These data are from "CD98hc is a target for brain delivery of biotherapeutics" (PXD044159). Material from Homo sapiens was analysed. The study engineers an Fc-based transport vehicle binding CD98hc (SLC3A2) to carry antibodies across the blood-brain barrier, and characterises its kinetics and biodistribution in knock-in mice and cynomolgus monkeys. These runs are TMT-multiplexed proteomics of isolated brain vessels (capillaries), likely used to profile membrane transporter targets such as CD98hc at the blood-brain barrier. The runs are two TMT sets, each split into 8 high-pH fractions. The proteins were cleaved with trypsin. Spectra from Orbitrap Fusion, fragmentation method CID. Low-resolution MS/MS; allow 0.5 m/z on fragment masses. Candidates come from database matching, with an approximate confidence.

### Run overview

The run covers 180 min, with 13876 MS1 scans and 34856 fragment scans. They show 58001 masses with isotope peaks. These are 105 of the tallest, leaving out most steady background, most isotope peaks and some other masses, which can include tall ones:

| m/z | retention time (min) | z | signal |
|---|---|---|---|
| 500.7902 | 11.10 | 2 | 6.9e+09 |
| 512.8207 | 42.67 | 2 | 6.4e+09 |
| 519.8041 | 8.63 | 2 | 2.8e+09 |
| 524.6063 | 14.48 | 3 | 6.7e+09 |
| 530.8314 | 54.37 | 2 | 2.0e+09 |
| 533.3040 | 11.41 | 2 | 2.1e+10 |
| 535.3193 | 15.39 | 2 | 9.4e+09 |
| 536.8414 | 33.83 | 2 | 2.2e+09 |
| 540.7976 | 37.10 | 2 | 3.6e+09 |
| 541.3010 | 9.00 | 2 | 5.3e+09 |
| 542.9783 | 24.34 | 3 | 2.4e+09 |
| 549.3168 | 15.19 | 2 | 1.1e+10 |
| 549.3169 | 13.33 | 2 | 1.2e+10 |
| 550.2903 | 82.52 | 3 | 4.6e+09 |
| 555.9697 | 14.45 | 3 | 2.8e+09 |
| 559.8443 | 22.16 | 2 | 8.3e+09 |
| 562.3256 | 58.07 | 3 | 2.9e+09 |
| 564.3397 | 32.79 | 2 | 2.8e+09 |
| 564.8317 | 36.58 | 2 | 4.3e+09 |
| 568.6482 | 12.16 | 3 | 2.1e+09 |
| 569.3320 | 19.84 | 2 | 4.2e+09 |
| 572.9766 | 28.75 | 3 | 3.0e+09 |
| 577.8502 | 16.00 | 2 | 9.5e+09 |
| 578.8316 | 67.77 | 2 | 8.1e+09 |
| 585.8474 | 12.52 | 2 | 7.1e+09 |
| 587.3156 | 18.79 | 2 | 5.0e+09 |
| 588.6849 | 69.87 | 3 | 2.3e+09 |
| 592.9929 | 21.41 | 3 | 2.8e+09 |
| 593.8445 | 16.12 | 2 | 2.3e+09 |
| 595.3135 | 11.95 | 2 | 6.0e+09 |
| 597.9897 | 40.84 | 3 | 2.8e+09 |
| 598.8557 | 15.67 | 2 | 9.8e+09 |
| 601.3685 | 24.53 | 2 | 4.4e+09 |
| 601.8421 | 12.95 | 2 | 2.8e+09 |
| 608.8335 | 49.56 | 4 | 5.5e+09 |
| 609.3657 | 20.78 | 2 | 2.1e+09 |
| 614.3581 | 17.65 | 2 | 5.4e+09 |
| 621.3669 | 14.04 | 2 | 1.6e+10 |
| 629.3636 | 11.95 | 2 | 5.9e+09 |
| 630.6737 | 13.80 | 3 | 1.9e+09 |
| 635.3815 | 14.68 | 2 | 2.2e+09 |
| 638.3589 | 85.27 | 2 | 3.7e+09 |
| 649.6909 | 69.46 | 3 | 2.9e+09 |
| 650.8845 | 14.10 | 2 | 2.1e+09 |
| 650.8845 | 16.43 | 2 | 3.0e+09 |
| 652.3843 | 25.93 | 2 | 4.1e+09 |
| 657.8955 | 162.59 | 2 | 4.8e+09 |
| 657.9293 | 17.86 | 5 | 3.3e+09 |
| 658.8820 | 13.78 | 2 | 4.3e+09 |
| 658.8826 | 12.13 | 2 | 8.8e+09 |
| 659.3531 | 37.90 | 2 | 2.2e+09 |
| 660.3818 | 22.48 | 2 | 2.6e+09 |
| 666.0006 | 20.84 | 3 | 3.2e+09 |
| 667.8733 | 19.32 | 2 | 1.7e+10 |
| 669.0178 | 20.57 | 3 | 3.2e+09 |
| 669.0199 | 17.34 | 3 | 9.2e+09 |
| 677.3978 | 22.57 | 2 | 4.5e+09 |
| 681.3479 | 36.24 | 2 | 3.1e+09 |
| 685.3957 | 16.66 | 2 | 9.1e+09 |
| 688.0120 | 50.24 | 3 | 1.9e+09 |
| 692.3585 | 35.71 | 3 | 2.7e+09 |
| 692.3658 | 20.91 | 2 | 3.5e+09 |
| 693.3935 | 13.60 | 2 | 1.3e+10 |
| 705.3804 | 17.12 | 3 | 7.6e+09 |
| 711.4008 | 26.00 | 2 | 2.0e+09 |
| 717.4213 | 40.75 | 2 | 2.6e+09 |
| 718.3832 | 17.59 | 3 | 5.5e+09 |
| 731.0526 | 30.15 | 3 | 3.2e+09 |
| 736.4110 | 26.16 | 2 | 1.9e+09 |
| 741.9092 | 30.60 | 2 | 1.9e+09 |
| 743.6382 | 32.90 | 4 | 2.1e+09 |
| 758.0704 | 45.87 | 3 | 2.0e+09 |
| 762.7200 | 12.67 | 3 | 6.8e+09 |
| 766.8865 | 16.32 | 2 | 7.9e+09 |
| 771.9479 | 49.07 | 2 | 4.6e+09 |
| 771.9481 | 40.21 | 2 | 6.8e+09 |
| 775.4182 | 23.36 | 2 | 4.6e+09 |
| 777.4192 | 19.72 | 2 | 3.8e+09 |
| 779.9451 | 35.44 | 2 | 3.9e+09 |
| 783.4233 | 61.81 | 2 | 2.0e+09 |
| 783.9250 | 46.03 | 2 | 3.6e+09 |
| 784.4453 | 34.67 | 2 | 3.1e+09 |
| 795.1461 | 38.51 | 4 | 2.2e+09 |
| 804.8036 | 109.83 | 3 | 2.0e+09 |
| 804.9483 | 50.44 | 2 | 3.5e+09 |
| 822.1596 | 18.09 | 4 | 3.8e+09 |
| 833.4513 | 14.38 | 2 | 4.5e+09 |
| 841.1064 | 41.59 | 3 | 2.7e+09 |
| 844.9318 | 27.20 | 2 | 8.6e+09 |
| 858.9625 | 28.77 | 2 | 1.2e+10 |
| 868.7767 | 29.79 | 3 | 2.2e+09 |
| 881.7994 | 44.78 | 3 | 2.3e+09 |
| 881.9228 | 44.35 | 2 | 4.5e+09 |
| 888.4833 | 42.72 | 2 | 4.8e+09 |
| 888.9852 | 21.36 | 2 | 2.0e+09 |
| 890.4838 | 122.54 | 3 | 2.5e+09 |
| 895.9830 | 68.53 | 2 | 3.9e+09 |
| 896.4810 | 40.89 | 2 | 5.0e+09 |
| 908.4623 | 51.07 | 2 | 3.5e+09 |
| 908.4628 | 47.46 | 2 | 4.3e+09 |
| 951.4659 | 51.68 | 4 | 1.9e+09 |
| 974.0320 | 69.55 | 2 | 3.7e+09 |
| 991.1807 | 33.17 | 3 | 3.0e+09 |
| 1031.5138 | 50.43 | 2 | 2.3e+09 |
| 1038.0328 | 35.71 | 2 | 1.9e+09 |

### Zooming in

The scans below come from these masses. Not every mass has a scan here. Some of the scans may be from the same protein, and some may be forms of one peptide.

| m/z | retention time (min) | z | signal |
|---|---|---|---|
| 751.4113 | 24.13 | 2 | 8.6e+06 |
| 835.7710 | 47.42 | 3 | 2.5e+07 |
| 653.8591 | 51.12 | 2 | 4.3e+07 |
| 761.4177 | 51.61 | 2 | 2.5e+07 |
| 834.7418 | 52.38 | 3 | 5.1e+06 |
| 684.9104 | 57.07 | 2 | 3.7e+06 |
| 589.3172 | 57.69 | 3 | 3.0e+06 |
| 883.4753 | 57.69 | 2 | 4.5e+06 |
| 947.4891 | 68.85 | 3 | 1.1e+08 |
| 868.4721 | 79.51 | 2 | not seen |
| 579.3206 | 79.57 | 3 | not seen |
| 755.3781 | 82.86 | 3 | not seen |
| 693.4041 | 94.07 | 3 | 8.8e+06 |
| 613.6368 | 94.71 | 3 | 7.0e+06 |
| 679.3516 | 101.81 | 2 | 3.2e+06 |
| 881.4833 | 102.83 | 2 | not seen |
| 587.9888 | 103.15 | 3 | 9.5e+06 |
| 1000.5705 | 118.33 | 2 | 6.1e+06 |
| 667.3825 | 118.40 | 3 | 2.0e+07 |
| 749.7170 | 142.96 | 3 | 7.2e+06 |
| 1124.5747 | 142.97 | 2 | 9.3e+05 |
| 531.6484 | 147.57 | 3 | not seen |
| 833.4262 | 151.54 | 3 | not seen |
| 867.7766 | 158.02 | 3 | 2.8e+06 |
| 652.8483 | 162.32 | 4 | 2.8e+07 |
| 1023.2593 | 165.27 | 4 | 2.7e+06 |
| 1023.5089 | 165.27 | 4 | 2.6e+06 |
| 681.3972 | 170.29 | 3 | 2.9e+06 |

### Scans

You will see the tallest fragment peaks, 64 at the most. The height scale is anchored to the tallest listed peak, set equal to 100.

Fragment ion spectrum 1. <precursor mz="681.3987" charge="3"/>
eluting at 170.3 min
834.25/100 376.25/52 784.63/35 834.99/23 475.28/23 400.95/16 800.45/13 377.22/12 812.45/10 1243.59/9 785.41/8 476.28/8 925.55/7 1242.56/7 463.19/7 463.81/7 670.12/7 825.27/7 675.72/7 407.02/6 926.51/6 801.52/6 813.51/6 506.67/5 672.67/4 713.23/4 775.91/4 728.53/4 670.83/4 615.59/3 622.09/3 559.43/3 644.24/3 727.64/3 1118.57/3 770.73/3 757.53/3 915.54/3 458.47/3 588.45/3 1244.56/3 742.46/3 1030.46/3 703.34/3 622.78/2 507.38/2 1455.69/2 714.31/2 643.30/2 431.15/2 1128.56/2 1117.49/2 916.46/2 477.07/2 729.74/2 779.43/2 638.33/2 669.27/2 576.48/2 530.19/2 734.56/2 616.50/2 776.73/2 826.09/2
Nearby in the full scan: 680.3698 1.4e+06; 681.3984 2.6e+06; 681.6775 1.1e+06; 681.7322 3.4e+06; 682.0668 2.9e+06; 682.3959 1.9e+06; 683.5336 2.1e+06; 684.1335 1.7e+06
Fragment annotation: 376.25 y1 +K[+229.1629]; 475.28 y2 +V; 588.45 y3 +L; 703.34 y4 +D; 800.45 y5 +P; 400.95 y5^2; 915.54 y6 +D; 1030.46 y7 +D; 1117.49 y8 +S; 559.43 y8^2; 812.45 b6; 925.55 b7 +L; 1242.56 b10 +SDD; 784.63 b13^2 +PDL; 834.25 b14^2 +V; 377.22 y1 iso1; 476.28 y2 iso1; 801.52 y5 iso1; 813.51 b6 iso1; 916.46 y6 iso1
Likeliest peptide: [+229.1629]-LAGLEVLSDDPDLVK[+229.1629]
Est. probability: 0.99
Other possibilities: none found

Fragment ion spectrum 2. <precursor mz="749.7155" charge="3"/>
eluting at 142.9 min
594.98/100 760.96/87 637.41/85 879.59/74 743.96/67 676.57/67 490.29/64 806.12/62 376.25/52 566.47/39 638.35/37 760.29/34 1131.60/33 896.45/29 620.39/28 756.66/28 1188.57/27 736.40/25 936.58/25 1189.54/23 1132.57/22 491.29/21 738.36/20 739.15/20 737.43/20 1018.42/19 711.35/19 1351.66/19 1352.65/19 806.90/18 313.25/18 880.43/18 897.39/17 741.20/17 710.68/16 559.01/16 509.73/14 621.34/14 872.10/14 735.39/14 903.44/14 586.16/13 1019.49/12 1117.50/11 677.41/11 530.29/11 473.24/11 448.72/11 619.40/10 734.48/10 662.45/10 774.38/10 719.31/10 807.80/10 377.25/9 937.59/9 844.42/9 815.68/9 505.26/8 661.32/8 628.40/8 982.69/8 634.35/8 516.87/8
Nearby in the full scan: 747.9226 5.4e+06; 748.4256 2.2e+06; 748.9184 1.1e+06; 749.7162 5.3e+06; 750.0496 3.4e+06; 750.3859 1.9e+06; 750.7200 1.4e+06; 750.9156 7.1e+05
Fragment annotation: 376.25 y1 +K[+229.1629]; 490.29 y2 +N; 637.41 y3 +F; 736.40 y4 +V; 896.45 y5 +C[+57.0215]; 448.72 y5^2; 530.29 y6^2 +Y; 559.01 y7^2 +G; 661.32 b4; 774.38 b5 +L; 903.44 b6 +E; 1018.42 b7 +D; 509.73 b7^2; 1131.60 b8 +L; 566.47 b8^2; 1188.57 b9 +G; 594.98 b9^2; 1351.66 b10 +Y; 676.57 b10^2; 756.66 b11^2 +C[+57.0215]; 806.12 b12^2 +V; 879.59 b13^2 +F; 936.58 b14^2 +N; 473.24 y2-NH3; 619.40 y3-H2O; 505.26 a3; 743.96 parent-H2O^3; 377.25 y1 iso1; 491.29 y2 iso1; 638.35 y3 iso1; 897.39 y5 iso1; 1019.49 b7 iso1; 1132.57 b8 iso1; 1189.54 b9 iso1; 1352.65 b10 iso1
Likeliest peptide: [+229.1629]-TDSQLEDLGYC[+57.0215]VFNK[+229.1629]
Est. probability: 0.99
Other possibilities: none found

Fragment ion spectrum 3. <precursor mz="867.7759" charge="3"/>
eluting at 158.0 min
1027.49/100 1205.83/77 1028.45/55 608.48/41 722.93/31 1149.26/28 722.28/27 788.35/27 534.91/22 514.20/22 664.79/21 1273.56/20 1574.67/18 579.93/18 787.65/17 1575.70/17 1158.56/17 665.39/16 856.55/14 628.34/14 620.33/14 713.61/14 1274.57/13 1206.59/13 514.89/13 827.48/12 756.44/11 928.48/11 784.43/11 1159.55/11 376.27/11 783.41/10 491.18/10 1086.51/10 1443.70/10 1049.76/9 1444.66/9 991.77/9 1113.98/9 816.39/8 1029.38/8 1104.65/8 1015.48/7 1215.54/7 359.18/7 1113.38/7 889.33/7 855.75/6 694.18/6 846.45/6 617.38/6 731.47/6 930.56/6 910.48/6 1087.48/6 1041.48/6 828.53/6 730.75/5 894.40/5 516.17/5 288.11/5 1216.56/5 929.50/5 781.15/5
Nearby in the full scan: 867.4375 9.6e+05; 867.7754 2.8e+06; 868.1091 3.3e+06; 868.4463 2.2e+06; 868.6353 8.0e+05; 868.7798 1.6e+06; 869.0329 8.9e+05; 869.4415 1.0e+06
Fragment annotation: 376.27 y1 +K[+229.1629]; 491.18 y2 +D; 620.33 y3 +E; 783.41 y4 +Y; 930.56 y5 +F; 1027.49 y6 +P; 514.20 y6^2; 1158.56 y7 +M; 579.93 y7^2; 1273.56 y8 +D; 628.34 b4; 756.44 b6 +GA; 827.48 b7 +A; 928.48 b8 +T; 1015.48 b9 +S; 1086.51 b10 +A; 1215.54 b11 +E; 608.48 b11^2; 664.79 b12^2 +L; 1443.70 b13 +D; 722.28 b13^2; 1574.67 b14 +M; 788.35 b14^2; 991.77 b17^2 +PFY; 1113.98 b19^2 +ED; 359.18 y1-NH3; 534.91 b10-H2O^2; 713.61 b13-H2O^2; 1104.65 b19-H2O^2; 828.53 b7 iso1; 929.50 b8 iso1; 1028.45 y6 iso1; 1087.48 b10 iso1; 1159.55 y7 iso1; 1216.56 b11 iso1; 1274.57 y8 iso1; 1444.66 b13 iso1; 1575.70 b14 iso1
Likeliest peptide: [+229.1629]-IEGVGAATSAELDMPFYEDK[+229.1629]
Est. probability: 0.99
Other possibilities: none found

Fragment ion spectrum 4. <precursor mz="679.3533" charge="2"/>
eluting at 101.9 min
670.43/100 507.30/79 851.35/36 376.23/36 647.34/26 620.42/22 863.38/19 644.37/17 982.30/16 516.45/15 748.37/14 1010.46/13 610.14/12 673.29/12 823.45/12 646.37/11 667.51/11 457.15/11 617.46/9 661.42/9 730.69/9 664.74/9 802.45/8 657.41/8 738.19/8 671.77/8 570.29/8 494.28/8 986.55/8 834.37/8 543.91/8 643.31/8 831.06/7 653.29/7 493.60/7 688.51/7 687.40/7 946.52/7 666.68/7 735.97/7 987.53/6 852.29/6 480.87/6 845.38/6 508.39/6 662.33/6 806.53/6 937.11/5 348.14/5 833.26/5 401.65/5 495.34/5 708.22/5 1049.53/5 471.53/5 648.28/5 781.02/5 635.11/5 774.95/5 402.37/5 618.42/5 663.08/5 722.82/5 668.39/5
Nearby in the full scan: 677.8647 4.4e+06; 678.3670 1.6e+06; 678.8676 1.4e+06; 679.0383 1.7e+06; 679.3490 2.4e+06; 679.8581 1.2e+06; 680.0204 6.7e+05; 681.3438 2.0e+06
Fragment annotation: 376.23 y1 +K[+229.1629]; 507.30 y2 +M; 620.42 y3 +I; 748.37 y4 +Q; 863.38 y5 +D; 1010.46 y6 +F; 348.14 b3 +FAE; 610.14 b5 +FD; 738.19 b6 +Q; 851.35 b7 +I; 982.30 b8 +M; 845.38 y5-H2O; 833.26 b7-H2O; 834.37 b7-NH3; 670.43 parent-H2O^2; 508.39 y2 iso1; 852.29 b7 iso1
Likeliest peptide: FAEFDQIMK[+229.1629]
Est. probability: 0.99
Other possibilities: none found

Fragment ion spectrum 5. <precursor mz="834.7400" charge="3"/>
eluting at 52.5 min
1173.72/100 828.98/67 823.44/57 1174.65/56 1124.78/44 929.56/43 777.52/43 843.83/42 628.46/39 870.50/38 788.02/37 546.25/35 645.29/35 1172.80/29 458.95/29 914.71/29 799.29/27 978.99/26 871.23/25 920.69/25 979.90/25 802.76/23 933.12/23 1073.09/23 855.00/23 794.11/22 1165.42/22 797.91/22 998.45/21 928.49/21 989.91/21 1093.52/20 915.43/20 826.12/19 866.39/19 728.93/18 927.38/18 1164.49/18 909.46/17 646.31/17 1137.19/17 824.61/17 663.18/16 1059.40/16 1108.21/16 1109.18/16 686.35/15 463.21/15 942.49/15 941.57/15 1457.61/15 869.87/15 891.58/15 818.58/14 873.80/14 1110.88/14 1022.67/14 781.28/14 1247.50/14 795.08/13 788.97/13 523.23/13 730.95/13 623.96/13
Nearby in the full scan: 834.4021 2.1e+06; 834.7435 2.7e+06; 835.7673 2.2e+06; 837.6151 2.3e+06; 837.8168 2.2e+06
Fragment annotation: 909.46 y9; 1022.67 y10 +L; 1457.61 y14; 794.11 y15^2 +E; 929.56 y17^2 +RD; 1059.40 y20^2 +SGD; 645.29 b5; 458.95 b7^2 +RD; 523.23 b8^2 +E; 623.96 b10^2 +NS; 855.00 b14^2; 998.45 b17^2 +SSI; 1164.49 b21^2; 933.12 b16-H2O^2; 828.98 parent-H2O^3; 646.31 b5 iso1
Likeliest peptide: [+229.1629]-GVSGDRDENSFSLN[+0.9840]SSISSSAR
Est. probability: 0.90
Other possibilities: none found

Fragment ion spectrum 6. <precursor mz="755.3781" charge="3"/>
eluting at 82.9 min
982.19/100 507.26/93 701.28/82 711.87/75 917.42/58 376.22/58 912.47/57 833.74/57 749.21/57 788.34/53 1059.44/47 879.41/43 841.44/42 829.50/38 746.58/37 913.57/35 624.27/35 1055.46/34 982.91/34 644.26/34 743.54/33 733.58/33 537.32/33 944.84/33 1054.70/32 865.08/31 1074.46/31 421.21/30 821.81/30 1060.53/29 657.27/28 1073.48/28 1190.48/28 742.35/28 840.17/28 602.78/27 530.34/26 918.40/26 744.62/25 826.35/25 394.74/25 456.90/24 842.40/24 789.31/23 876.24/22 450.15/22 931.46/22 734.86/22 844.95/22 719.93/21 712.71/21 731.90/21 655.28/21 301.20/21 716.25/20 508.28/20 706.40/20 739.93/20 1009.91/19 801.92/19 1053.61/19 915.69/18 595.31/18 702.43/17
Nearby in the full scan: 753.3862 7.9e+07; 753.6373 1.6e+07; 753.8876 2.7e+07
Fragment annotation: 376.22 y1 +K[+229.1629]; 507.26 y2 +M; 644.26 y3 +H; 701.28 y4 +G; 788.34 y5 +S; 394.74 y5^2; 917.42 y6 +E; 1073.48 y8 +GV; 537.32 y8^2; 602.78 y9^2 +M; 711.87 y11^2 +AF; 982.19 y16^2; 301.20 b1 +[+229.1629]-A; 655.28 b4 +PQE; 841.44 b6 +AD; 912.47 b7 +A; 1059.44 b8 +F; 530.34 b8^2; 1190.48 b9 +M; 624.27 b10^2 +G; 944.84 b16^2; 749.21 parent-H2O^3; 702.43 y4 iso1; 789.31 y5 iso1; 842.40 b6 iso1; 913.57 b7 iso1; 918.40 y6 iso1; 1060.53 b8 iso1
Likeliest peptide: [+229.1629]-APQEADAFMGVESGHMK[+229.1629] with an M+1 precursor
Est. probability: 0.99
Other possibilities: none found

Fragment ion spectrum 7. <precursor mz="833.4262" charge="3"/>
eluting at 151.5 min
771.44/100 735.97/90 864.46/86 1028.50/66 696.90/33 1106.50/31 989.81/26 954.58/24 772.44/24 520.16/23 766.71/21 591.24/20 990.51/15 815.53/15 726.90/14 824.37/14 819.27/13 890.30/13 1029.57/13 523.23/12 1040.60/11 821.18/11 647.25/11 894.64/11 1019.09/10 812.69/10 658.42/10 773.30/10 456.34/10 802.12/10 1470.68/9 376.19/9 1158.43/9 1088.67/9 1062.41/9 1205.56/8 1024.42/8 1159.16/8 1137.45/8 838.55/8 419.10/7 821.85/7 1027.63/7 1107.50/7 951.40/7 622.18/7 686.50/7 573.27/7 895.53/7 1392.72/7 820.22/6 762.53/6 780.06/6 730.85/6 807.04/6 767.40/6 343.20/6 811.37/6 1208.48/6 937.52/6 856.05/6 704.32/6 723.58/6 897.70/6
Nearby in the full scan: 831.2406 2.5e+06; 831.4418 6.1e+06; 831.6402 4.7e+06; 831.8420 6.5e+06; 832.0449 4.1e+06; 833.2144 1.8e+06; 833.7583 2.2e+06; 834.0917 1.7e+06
Fragment annotation: 419.10 y3 +DER; 520.16 y4 +T; 591.24 y5 +A; 704.32 y6 +L; 819.27 y7 +D; 890.30 y8 +A; 1106.50 y10 +SE; 1205.56 y11 +V; 1470.68 y14 +PPA; 735.97 y14^2; 864.46 y16^2 +PC[+57.0215]; 343.20 b1 +[+229.1629]-L; 658.42 b4 +SVE; 771.44 b5 +I; 1028.50 b7 +PC[+57.0215]; 647.25 b10^2 +PPA; 1392.72 b11 +V; 696.90 b11^2; 954.58 b16^2; 989.81 b17^2 +A; 1040.60 b18^2 +T; 573.27 y5-H2O; 726.90 y14-H2O^2; 772.44 b5 iso1; 820.22 y7 iso1; 1029.57 b7 iso1
Likeliest peptide: [+229.1629]-LSVEIPC[+57.0215]PPAVSEADLATDER
Est. probability: 0.99
Other possibilities: none found

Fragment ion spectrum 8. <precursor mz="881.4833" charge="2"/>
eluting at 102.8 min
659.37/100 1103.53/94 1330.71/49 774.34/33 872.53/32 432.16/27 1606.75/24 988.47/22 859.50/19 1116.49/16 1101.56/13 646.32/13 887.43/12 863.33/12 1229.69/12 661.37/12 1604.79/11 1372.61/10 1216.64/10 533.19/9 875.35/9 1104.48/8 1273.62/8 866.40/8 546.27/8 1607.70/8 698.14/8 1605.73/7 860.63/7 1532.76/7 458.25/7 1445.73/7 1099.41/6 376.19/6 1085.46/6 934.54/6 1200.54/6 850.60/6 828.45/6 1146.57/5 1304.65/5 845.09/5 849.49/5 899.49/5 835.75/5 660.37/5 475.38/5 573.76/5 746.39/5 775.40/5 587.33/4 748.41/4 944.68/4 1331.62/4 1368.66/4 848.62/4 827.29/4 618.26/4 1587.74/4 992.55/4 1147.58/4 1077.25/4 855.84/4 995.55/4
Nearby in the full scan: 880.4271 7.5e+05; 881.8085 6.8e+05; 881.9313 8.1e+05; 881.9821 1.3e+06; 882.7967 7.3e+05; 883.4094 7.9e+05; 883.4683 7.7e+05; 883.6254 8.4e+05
Fragment annotation: 546.27 y6; 659.37 y7 +L; 875.35 y9 +TD; 1116.49 y11 +QI; 1229.69 y12 +L; 1330.71 y13 +T; 1445.73 y14 +D; 432.16 b2 +[+229.1629]-SD; 533.19 b3 +T; 646.32 b4 +L; 887.43 b6 +QI; 1103.53 b8 +TD; 1216.64 b9 +L; 1273.62 b10 +G; 1372.61 b11 +V; 1587.74 b14 +SGA; 1099.41 y11-NH3; 1085.46 b8-H2O; 618.26 a4; 746.39 a5; 859.50 a6; 774.34 y8 or b5; 988.47 y10 or b7; 872.53 parent-H2O^2; 660.37 y7 iso1; 1104.48 b8 iso1; 1331.62 y13 iso1
Likeliest peptide: [+229.1629]-SDTLQITDLGVSGAR
Est. probability: 0.99
Other possibilities: none found

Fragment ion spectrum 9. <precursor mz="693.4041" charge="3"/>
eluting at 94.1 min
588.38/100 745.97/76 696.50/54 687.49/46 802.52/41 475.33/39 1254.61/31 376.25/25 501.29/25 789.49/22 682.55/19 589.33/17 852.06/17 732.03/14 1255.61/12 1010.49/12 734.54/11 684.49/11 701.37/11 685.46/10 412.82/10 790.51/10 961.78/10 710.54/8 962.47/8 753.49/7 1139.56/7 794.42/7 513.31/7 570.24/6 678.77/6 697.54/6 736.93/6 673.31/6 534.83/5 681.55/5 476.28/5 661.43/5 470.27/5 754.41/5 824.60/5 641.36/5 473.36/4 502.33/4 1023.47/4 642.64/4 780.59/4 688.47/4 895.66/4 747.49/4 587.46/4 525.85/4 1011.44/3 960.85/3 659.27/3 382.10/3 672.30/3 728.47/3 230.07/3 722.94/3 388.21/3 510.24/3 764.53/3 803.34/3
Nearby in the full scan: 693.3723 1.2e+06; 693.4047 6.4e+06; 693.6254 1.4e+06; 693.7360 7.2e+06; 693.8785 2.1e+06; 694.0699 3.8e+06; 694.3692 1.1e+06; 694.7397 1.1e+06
Fragment annotation: 376.25 y1 +K[+229.1629]; 475.33 y2 +V; 588.38 y3 +I; 687.49 y4 +V; 824.60 y5 +H; 412.82 y5^2; 470.27 y6^2 +N[+0.9840]; 534.83 y7^2 +E; 789.49 y12^2; 388.21 b2 +[+229.1629]-TG; 501.29 b3 +L; 794.42 b6 +PPV; 895.66 b7 +T; 1010.49 b8 +D; 1139.56 b9 +E; 1254.61 b10 +N[+0.9840]; 696.50 b11^2 +H; 745.97 b12^2 +V; 802.52 b13^2 +I; 852.06 b14^2 +V; 732.03 y11-H2O^2; 473.36 a3; 476.28 y2 iso1; 502.33 b3 iso1; 589.33 y3 iso1; 688.47 y4 iso1; 1011.44 b8 iso1; 1255.61 b10 iso1
Likeliest peptide: [+229.1629]-TGLPPVTDEN[+0.9840]HVIVK[+229.1629]
Est. probability: 0.99
Other possibilities: none found

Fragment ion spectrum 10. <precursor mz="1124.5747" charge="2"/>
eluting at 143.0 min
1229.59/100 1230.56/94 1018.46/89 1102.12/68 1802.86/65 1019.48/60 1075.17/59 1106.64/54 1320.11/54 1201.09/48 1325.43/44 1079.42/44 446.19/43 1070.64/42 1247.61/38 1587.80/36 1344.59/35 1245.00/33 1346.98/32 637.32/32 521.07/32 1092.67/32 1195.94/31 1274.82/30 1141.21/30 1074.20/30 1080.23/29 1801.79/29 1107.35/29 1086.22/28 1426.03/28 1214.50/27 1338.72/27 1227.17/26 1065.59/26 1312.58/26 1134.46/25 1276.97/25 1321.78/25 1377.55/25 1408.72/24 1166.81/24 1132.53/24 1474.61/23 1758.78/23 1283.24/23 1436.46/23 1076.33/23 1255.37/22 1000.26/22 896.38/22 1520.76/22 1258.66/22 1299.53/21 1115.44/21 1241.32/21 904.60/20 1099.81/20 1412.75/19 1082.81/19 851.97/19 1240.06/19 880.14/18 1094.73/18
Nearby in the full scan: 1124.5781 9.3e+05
Fragment annotation: 637.32 y3 +FNK[+229.1629]; 896.38 y5 +C[+57.0215]V; 1229.59 y8 +LGY; 1344.59 y9 +D; 1802.86 y13; 446.19 b2 +[+229.1629]-TD; 1132.53 b8; 1758.78 b13; 1230.56 y8 iso1
Likeliest peptide: [+229.1629]-TDSQ[+0.9840]LEDLGYC[+57.0215]VFNK[+229.1629]
Est. probability: 0.30
Other possibilities: [+229.1629]-TDSQLEDLGYC[+57.0215]VFNK[+229.1629] with an M+1 precursor (0.10)
Either deamidation, or the instrument picked a heavier isotope.

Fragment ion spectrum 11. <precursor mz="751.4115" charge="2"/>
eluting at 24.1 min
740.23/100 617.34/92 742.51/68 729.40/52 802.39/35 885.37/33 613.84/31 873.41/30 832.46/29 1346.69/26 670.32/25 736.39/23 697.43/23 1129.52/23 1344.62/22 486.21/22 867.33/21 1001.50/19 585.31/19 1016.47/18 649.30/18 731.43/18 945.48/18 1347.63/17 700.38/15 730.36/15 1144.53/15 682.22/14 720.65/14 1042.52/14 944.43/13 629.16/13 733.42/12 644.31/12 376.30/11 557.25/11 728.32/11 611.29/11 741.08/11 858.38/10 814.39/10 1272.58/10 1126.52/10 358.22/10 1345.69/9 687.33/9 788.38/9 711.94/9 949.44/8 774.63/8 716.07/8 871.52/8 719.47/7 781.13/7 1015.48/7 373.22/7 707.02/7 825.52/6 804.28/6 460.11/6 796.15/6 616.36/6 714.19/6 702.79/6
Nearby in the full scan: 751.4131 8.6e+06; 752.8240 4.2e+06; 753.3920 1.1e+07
Fragment annotation: 373.22 y3 +PTR; 460.11 y4 +S; 670.32 y6 +PL; 858.38 y8 +ST; 945.48 y9 +S; 1016.47 y10 +A; 1144.53 y11 +Q; 358.22 b2 +[+229.1629]-GA; 486.21 b3 +Q; 557.25 b4 +A; 644.31 b5 +S; 731.43 b6 +S; 832.46 b7 +T; 1042.52 b9 +PL; 1129.52 b10 +S; 1126.52 y11-H2O; 714.19 b6-NH3; 814.39 b7-H2O; 616.36 a5; 742.51 parent-H2O^2
Likeliest peptide: [+229.1629]-GAQASSTPLSPTR
Est. probability: 0.99
Other possibilities: none found

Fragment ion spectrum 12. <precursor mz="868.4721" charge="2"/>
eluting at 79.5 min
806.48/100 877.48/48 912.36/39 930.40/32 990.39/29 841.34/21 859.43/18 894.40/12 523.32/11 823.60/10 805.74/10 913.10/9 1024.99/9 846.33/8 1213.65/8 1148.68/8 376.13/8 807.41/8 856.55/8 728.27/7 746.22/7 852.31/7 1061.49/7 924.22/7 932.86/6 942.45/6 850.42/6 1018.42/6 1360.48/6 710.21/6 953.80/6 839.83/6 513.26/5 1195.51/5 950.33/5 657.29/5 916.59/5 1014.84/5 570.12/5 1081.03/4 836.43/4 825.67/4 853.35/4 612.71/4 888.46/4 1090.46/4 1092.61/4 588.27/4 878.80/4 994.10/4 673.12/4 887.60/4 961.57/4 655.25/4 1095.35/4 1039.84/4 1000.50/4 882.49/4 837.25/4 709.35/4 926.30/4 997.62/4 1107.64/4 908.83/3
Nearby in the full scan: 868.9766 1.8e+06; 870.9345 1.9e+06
Fragment annotation: 376.13 y1 +K[+229.1629]; 523.32 y2 +F; 709.35 y4 +SV; 806.48 y5 +P; 877.48 y6 +A; 990.39 y7 +L; 1061.49 y8 +A; 1148.68 y9 +S; 588.27 b7; 746.22 b9 +SA; 930.40 b11 +LA; 1213.65 b14 +PSV; 1360.48 b15 +F; 570.12 b7-H2O; 657.29 b8-H2O; 728.27 b9-H2O; 841.34 b10-H2O; 912.36 b11-H2O; 1195.51 b14-H2O; 807.41 y5 iso1
Likeliest peptide: TTAAGGESALAPSVFK[+229.1629]
Est. probability: 0.99
Other possibilities: none found

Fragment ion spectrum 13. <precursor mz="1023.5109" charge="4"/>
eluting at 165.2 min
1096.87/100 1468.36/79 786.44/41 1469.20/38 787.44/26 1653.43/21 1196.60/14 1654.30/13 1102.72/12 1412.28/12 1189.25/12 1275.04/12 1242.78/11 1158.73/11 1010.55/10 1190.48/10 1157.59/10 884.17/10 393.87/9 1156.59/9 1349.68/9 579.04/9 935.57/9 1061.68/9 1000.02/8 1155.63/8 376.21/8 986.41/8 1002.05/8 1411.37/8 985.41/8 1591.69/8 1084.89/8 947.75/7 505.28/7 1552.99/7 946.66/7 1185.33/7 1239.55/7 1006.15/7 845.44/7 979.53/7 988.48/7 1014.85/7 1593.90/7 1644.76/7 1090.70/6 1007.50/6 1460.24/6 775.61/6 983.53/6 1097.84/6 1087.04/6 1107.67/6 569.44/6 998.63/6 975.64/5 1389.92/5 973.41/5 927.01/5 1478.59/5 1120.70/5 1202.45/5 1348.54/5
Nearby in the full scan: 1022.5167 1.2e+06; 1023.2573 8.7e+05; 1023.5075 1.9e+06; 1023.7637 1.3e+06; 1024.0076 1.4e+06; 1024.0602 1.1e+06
Fragment annotation: 376.21 y1 +K[+229.1629]; 505.28 y2 +E; 786.44 y5 +PAL; 393.87 y5^2; 988.48 y7 +TT; 1156.59 y9 +PA; 579.04 y9^2; 1107.67 b9; 775.61 b13^2; 927.01 b16^2 +N[+0.9840]TS; 1468.36 b26^2; 1653.43 b30^2; 946.66 b17-H2O^2; 1593.90 b29-H2O^2; 787.44 y5 iso1
Likeliest peptide: [+229.1629]-GHDLSPLASDILTN[+0.9840]TSGSMDEGDDYLPATTPALEK[+229.1629]
Est. probability: 0.60
Other possibilities: [+229.1629]-GHDLSPLASDILTNTSGSMDEGDDYLPATTPALEK[+229.1629] with an M+1 precursor (0.30)
Either deamidation, or the instrument picked a heavier isotope.

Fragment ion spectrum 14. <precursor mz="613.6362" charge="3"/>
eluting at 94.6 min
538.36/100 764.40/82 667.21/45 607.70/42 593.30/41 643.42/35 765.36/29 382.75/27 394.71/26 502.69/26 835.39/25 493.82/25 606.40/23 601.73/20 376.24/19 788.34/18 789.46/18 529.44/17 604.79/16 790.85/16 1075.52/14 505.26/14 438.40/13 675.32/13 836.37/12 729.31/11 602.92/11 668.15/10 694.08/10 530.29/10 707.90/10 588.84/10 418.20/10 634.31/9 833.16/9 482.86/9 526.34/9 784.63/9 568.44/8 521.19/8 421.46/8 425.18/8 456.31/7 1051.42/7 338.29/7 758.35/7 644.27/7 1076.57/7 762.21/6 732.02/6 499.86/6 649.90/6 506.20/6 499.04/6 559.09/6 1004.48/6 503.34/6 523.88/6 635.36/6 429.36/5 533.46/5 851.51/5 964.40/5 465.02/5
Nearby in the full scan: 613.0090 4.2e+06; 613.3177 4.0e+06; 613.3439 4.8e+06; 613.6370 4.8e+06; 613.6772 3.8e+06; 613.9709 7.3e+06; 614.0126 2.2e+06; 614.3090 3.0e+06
Fragment annotation: 425.18 y3 +YSR; 667.21 y5 +EL; 764.40 y6 +P; 382.75 y6^2; 835.39 y7 +A; 418.20 y7^2; 964.40 y8 +E; 482.86 y8^2; 1051.42 y9 +S; 526.34 y9^2; 521.19 b2 +[+229.1629]-MC[+57.0215]; 675.32 b4 +PG; 788.34 b5 +L; 1004.48 b7 +SE; 502.69 b7^2; 1075.52 b8 +A; 707.90 b11^2 +PEL; 833.16 b13^2 +YS; 493.82 b7-H2O^2; 529.44 b8-H2O^2; 538.36 y4 or b8^2; 607.70 parent-H2O^3; 668.15 y5 iso1; 765.36 y6 iso1; 836.37 y7 iso1; 1076.57 b8 iso1
Likeliest peptide: [+229.1629]-MC[+57.0215]PGLSEAPELYSR
Est. probability: 0.99
Other possibilities: none found

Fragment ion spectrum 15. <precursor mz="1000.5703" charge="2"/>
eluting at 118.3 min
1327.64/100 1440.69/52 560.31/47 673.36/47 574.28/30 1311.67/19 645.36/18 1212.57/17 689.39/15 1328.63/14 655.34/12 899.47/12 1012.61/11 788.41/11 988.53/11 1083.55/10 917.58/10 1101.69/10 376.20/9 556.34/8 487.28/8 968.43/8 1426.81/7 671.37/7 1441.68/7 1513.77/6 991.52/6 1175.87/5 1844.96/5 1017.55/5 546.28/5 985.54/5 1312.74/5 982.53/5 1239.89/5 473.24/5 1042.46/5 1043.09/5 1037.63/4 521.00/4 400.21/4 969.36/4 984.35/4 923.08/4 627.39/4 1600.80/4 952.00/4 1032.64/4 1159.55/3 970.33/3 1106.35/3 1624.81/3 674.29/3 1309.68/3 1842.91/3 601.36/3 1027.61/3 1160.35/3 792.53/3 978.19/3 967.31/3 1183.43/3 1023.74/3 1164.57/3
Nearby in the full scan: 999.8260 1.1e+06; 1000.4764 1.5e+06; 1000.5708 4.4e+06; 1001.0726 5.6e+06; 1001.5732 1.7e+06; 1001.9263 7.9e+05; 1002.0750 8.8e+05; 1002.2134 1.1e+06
Fragment annotation: 376.20 y1 +K[+229.1629]; 560.31 y3 +PS; 689.39 y4 +E; 788.41 y5 +V; 917.58 y6 +E; 988.53 y7 +A; 1101.69 y8 +I; 1327.64 y10 +PE; 1426.81 y11 +V; 1513.77 y12 +S; 1600.80 y13 +S; 400.21 b2 +[+229.1629]-GL; 487.28 b3 +S; 574.28 b4 +S; 673.36 b5 +V; 899.47 b7 +PE; 1012.61 b8 +I; 1083.55 b9 +A; 1212.57 b10 +E; 1311.67 b11 +V; 1440.69 b12 +E; 1624.81 b14 +PS; 671.37 y4-H2O; 1309.68 y10-H2O; 556.34 b4-H2O; 655.34 b5-H2O; 546.28 a4; 645.36 a5; 991.52 parent-H2O^2; 674.29 b5 iso1; 1312.74 b11 iso1; 1328.63 y10 iso1; 1441.68 b12 iso1
Likeliest peptide: [+229.1629]-GLSSVPEIAEVEPSK[+229.1629]
Est. probability: 0.99
Other possibilities: none found

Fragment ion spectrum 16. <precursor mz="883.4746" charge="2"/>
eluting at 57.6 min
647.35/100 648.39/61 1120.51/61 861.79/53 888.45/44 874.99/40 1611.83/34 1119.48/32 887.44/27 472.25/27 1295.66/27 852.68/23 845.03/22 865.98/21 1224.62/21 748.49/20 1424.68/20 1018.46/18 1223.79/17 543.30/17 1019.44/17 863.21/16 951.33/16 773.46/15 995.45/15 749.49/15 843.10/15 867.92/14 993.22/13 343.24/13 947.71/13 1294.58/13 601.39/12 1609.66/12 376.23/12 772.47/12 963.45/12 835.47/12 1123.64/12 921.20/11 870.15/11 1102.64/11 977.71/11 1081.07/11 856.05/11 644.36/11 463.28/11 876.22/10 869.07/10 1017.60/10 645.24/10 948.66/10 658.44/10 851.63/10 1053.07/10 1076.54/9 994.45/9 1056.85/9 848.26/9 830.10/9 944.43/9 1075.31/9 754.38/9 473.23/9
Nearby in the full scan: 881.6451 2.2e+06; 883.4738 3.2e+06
Fragment annotation: 376.23 y1 +K[+229.1629]; 463.28 y2 +S; 647.35 y4 +PS; 748.49 y5 +T; 994.45 y7 +DM; 1294.58 y10 +ATQ; 343.24 b1 +[+229.1629]-L; 472.25 b2 +E; 543.30 b3 +A; 644.36 b4 +T; 772.47 b5 +Q; 887.44 b6 +D; 1018.46 b7 +M; 1119.48 b8 +T; 754.38 b5-H2O; 473.23 b2 iso1
Likeliest peptide: [+229.1629]-LEATQDMTPSSK[+229.1629]
Est. probability: 0.99
Other possibilities: none found

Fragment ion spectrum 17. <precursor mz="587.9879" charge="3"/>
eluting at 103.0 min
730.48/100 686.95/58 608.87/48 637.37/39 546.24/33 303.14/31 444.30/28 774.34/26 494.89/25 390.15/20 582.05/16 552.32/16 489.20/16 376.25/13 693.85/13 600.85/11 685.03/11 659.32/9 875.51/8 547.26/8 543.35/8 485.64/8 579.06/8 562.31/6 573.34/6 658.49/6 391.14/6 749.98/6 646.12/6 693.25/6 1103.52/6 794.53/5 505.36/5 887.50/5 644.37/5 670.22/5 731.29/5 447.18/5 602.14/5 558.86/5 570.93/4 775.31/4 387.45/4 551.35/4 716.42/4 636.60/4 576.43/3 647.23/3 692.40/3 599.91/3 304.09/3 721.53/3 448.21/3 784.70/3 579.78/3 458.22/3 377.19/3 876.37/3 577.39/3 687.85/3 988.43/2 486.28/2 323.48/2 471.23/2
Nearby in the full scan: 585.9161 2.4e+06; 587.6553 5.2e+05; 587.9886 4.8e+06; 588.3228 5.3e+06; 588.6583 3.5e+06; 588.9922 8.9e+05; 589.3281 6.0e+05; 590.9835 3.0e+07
The same neutral mass as scan 8, at another charge and at about the same time. The peaks in common include that scan's b6, b8, y6, y7 and y9.
Fragment annotation: 303.14 y3 +GAR; 390.15 y4 +S; 489.20 y5 +V; 546.24 y6 +G; 659.32 y7 +L; 875.51 y9 +TD; 558.86 y11^2 +QI; 887.50 b6; 444.30 b6^2; 1103.52 b8 +TD; 552.32 b8^2; 608.87 b9^2 +L; 637.37 b10^2 +G; 686.95 b11^2 +V; 730.48 b12^2 +S; 471.23 y5-H2O; 494.89 y10^2 or b7^2; 774.34 y8 or b5; 582.05 parent-H2O^3; 391.14 y4 iso1; 547.26 y6 iso1; 876.37 y9 iso1
Likeliest peptide: [+229.1629]-SDTLQITDLGVSGAR
Est. probability: 0.99
Other possibilities: none found

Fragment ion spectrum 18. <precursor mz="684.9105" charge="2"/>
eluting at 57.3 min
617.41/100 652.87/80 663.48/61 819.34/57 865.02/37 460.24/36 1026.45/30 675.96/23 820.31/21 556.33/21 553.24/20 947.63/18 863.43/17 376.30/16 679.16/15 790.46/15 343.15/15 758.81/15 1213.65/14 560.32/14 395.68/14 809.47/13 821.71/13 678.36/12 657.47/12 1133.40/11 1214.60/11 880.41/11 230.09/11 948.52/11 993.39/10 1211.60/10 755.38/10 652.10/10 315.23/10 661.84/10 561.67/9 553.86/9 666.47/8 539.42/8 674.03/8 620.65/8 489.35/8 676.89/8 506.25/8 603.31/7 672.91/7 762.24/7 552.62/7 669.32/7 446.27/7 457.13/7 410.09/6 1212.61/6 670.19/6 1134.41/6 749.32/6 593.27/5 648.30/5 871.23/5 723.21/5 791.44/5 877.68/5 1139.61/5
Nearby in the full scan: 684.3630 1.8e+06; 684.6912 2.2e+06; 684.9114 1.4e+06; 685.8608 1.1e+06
Fragment annotation: 376.30 y1 +K[+229.1629]; 489.35 y2 +I; 560.32 y3 +A; 863.43 y6 +SSE; 1026.45 y7 +Y; 343.15 b1 +[+229.1629]-I; 506.25 b2 +Y; 593.27 b3 +S; 809.47 b5 +SE; 880.41 b6 +A; 993.39 b7 +I; 315.23 a1; 675.96 parent-H2O^2
Likeliest peptide: [+229.1629]-IYSSEAIK[+229.1629]
Est. probability: 0.99
Other possibilities: none found

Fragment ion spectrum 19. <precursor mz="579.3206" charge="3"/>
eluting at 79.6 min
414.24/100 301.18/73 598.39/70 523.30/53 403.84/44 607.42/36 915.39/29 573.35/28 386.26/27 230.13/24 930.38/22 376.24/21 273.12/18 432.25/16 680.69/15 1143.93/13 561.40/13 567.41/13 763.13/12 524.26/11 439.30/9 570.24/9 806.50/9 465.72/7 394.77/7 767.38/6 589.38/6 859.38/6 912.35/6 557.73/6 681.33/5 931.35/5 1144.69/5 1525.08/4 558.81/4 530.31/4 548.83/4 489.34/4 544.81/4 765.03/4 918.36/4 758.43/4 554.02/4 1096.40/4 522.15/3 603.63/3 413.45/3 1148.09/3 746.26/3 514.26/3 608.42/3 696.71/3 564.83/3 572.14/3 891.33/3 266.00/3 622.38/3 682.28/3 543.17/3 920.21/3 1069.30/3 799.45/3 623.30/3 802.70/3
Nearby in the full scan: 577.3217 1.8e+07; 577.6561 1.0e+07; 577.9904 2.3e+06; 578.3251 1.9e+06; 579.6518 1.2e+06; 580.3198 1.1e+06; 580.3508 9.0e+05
Same neutral mass as scan 12, at another charge and at about the same time. The peaks in common include that scan's b9, b11, y1, y2 and y5.
Fragment annotation: 376.24 y1 +K[+229.1629]; 523.30 y2 +F; 622.38 y3 +V; 806.50 y5 +PS; 403.84 y5^2; 439.30 y6^2 +A; 696.71 y12^2; 767.38 y14^2 +AA; 230.13 b6^2; 746.26 b9 +ESA; 859.38 b10 +L; 930.38 b11 +A; 465.72 b11^2; 514.26 b12^2 +P; 557.73 b13^2 +S; 607.42 b14^2 +V; 680.69 b15^2 +F; 758.43 y14-H2O^2; 570.24 b7-H2O; 912.35 b11-H2O; 1096.40 b13-H2O; 548.83 b13-H2O^2; 598.39 b14-H2O^2; 573.35 parent-H2O^3; 524.26 y2 iso1; 931.35 b11 iso1
Likeliest peptide: TTAAGGESALAPSVFK[+229.1629]
Est. probability: 0.99
Other possibilities: none found

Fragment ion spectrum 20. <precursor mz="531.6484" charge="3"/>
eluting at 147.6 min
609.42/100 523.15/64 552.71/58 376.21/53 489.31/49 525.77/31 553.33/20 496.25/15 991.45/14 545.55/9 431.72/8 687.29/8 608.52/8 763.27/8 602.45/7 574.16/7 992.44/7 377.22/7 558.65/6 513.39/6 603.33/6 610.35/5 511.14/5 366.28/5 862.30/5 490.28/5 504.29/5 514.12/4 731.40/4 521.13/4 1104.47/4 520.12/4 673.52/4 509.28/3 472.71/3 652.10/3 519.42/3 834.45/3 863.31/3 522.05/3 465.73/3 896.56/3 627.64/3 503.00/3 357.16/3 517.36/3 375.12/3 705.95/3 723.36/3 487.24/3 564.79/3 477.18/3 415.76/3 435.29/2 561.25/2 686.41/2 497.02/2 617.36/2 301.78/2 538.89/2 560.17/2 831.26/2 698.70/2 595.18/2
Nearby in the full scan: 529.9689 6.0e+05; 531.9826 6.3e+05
Fragment annotation: 376.21 y1 +K[+229.1629]; 489.31 y2 +I; 602.45 y3 +I; 731.40 y4 +E; 415.76 y5^2 +V; 523.15 y7^2 +DV; 763.27 b5; 431.72 b6^2 +V; 991.45 b7 +E; 496.25 b7^2; 1104.47 b8 +I; 552.71 b8^2; 609.42 b9^2 +I; 525.77 parent-H2O^3; 490.28 y2 iso1; 992.44 b7 iso1
Likeliest peptide: [+229.1629]-FGDDVVEIIK[+229.1629]
Est. probability: 0.99
Other possibilities: none found

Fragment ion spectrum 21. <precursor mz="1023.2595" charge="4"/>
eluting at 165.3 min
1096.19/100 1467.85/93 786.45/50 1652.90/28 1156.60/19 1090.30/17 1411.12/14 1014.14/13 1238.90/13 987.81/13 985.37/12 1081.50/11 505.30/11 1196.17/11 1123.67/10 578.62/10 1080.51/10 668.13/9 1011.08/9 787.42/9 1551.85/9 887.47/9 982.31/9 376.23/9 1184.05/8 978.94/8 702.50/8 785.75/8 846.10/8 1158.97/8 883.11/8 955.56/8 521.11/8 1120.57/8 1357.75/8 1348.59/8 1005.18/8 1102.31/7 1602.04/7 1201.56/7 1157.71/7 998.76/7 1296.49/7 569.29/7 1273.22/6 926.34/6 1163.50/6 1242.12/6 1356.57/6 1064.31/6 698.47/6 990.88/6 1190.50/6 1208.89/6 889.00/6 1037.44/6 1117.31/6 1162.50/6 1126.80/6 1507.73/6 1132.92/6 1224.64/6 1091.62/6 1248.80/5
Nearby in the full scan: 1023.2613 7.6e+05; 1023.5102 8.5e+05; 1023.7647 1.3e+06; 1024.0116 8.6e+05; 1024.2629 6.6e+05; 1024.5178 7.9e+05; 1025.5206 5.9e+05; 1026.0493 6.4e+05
Fragment annotation: 376.23 y1 +K[+229.1629]; 505.30 y2 +E; 786.45 y5 +PAL; 887.47 y6 +T; 1156.60 y9 +PAT; 1091.62 y18^2; 1163.50 y20^2 +SG; 883.11 b15^2; 998.76 b18^2 +SGS; 1411.12 b25^2; 1467.85 b26^2 +L; 1551.85 b28^2 +PA; 1652.90 b30^2 +TT; 787.42 y5 iso1; 1157.71 y9 iso1
Likeliest peptide: [+229.1629]-GHDLSPLASDILTNTSGSMDEGDDYLPATTPALEK[+229.1629]
Est. probability: 0.90
Other possibilities: none found

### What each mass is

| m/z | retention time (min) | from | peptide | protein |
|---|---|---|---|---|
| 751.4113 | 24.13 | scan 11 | [+229.1629]-GAQASSTPLSPTR | LMNA |
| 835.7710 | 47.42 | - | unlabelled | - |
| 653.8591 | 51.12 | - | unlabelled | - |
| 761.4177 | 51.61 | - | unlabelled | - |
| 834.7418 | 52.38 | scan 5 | [+229.1629]-GVSGDRDENSFSLN[+0.9840]SSISSSAR | MAP2 |
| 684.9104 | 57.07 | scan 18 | [+229.1629]-IYSSEAIK[+229.1629] | MYO6 |
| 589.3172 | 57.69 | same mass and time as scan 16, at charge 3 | [+229.1629]-LEATQDMTPSSK[+229.1629] | MAP2 |
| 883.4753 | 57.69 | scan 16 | [+229.1629]-LEATQDMTPSSK[+229.1629] | MAP2 |
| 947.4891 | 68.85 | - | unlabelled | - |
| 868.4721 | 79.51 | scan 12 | TTAAGGESALAPSVFK[+229.1629] | MAP2 |
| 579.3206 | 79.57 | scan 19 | TTAAGGESALAPSVFK[+229.1629] | MAP2 |
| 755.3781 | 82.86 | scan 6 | [+229.1629]-APQEADAFMGVESGHMK[+229.1629] with an M+1 precursor | MAP2 |
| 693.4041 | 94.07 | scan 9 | [+229.1629]-TGLPPVTDEN[+0.9840]HVIVK[+229.1629] | MAP2 |
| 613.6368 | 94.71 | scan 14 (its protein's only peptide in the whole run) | [+229.1629]-MC[+57.0215]PGLSEAPELYSR | MRGPRF (rests on one peptide) |
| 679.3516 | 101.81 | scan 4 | FAEFDQIMK[+229.1629] | MYO6 |
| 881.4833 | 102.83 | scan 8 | [+229.1629]-SDTLQITDLGVSGAR | MAP2 |
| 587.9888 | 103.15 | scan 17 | [+229.1629]-SDTLQITDLGVSGAR | MAP2 |
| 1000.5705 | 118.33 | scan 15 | [+229.1629]-GLSSVPEIAEVEPSK[+229.1629] | MAP2 |
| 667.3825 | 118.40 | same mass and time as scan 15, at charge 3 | [+229.1629]-GLSSVPEIAEVEPSK[+229.1629] | MAP2 |
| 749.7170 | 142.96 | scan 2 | [+229.1629]-TDSQLEDLGYC[+57.0215]VFNK[+229.1629] | MAP2 |
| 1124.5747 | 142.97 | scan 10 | [+229.1629]-TDSQ[+0.9840]LEDLGYC[+57.0215]VFNK[+229.1629] (only a guess) | MAP2, if the peptide is right |
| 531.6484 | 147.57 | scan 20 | [+229.1629]-FGDDVVEIIK[+229.1629] | DOCK6 |
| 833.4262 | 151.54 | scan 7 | [+229.1629]-LSVEIPC[+57.0215]PPAVSEADLATDER | MAP2 |
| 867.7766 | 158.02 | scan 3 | [+229.1629]-IEGVGAATSAELDMPFYEDK[+229.1629] | MAP2 |
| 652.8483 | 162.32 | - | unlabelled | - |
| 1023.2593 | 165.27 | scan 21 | [+229.1629]-GHDLSPLASDILTNTSGSMDEGDDYLPATTPALEK[+229.1629] | MAP2 |
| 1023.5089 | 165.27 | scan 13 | [+229.1629]-GHDLSPLASDILTN[+0.9840]TSGSMDEGDDYLPATTPALEK[+229.1629] (uncertain) | MAP2 |
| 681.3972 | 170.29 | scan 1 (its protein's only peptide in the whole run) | [+229.1629]-LAGLEVLSDDPDLVK[+229.1629] | TDRD7 (rests on one peptide) |

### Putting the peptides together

- Scans 2, 3, 5, 6, 7, 8, 9, 12, 13, 15, 16, 17, 19 and 21: 11 peptides of Microtubule-associated protein 2 (MAP2, P11137). These scans cover residues 547-566, 721-755, 845-874, 1018-1032, 1072-1100, 1169-1189, 1252-1266, 1506-1521 and 1553-1574 of its 1827 residues. Scan 10 may belong here too.
- Scans 4 and 18: 2 peptides of Unconventional myosin-VI (MYO6, Q9UM54). These scans cover residues 106-113 and 763-771 of its 1294 residues.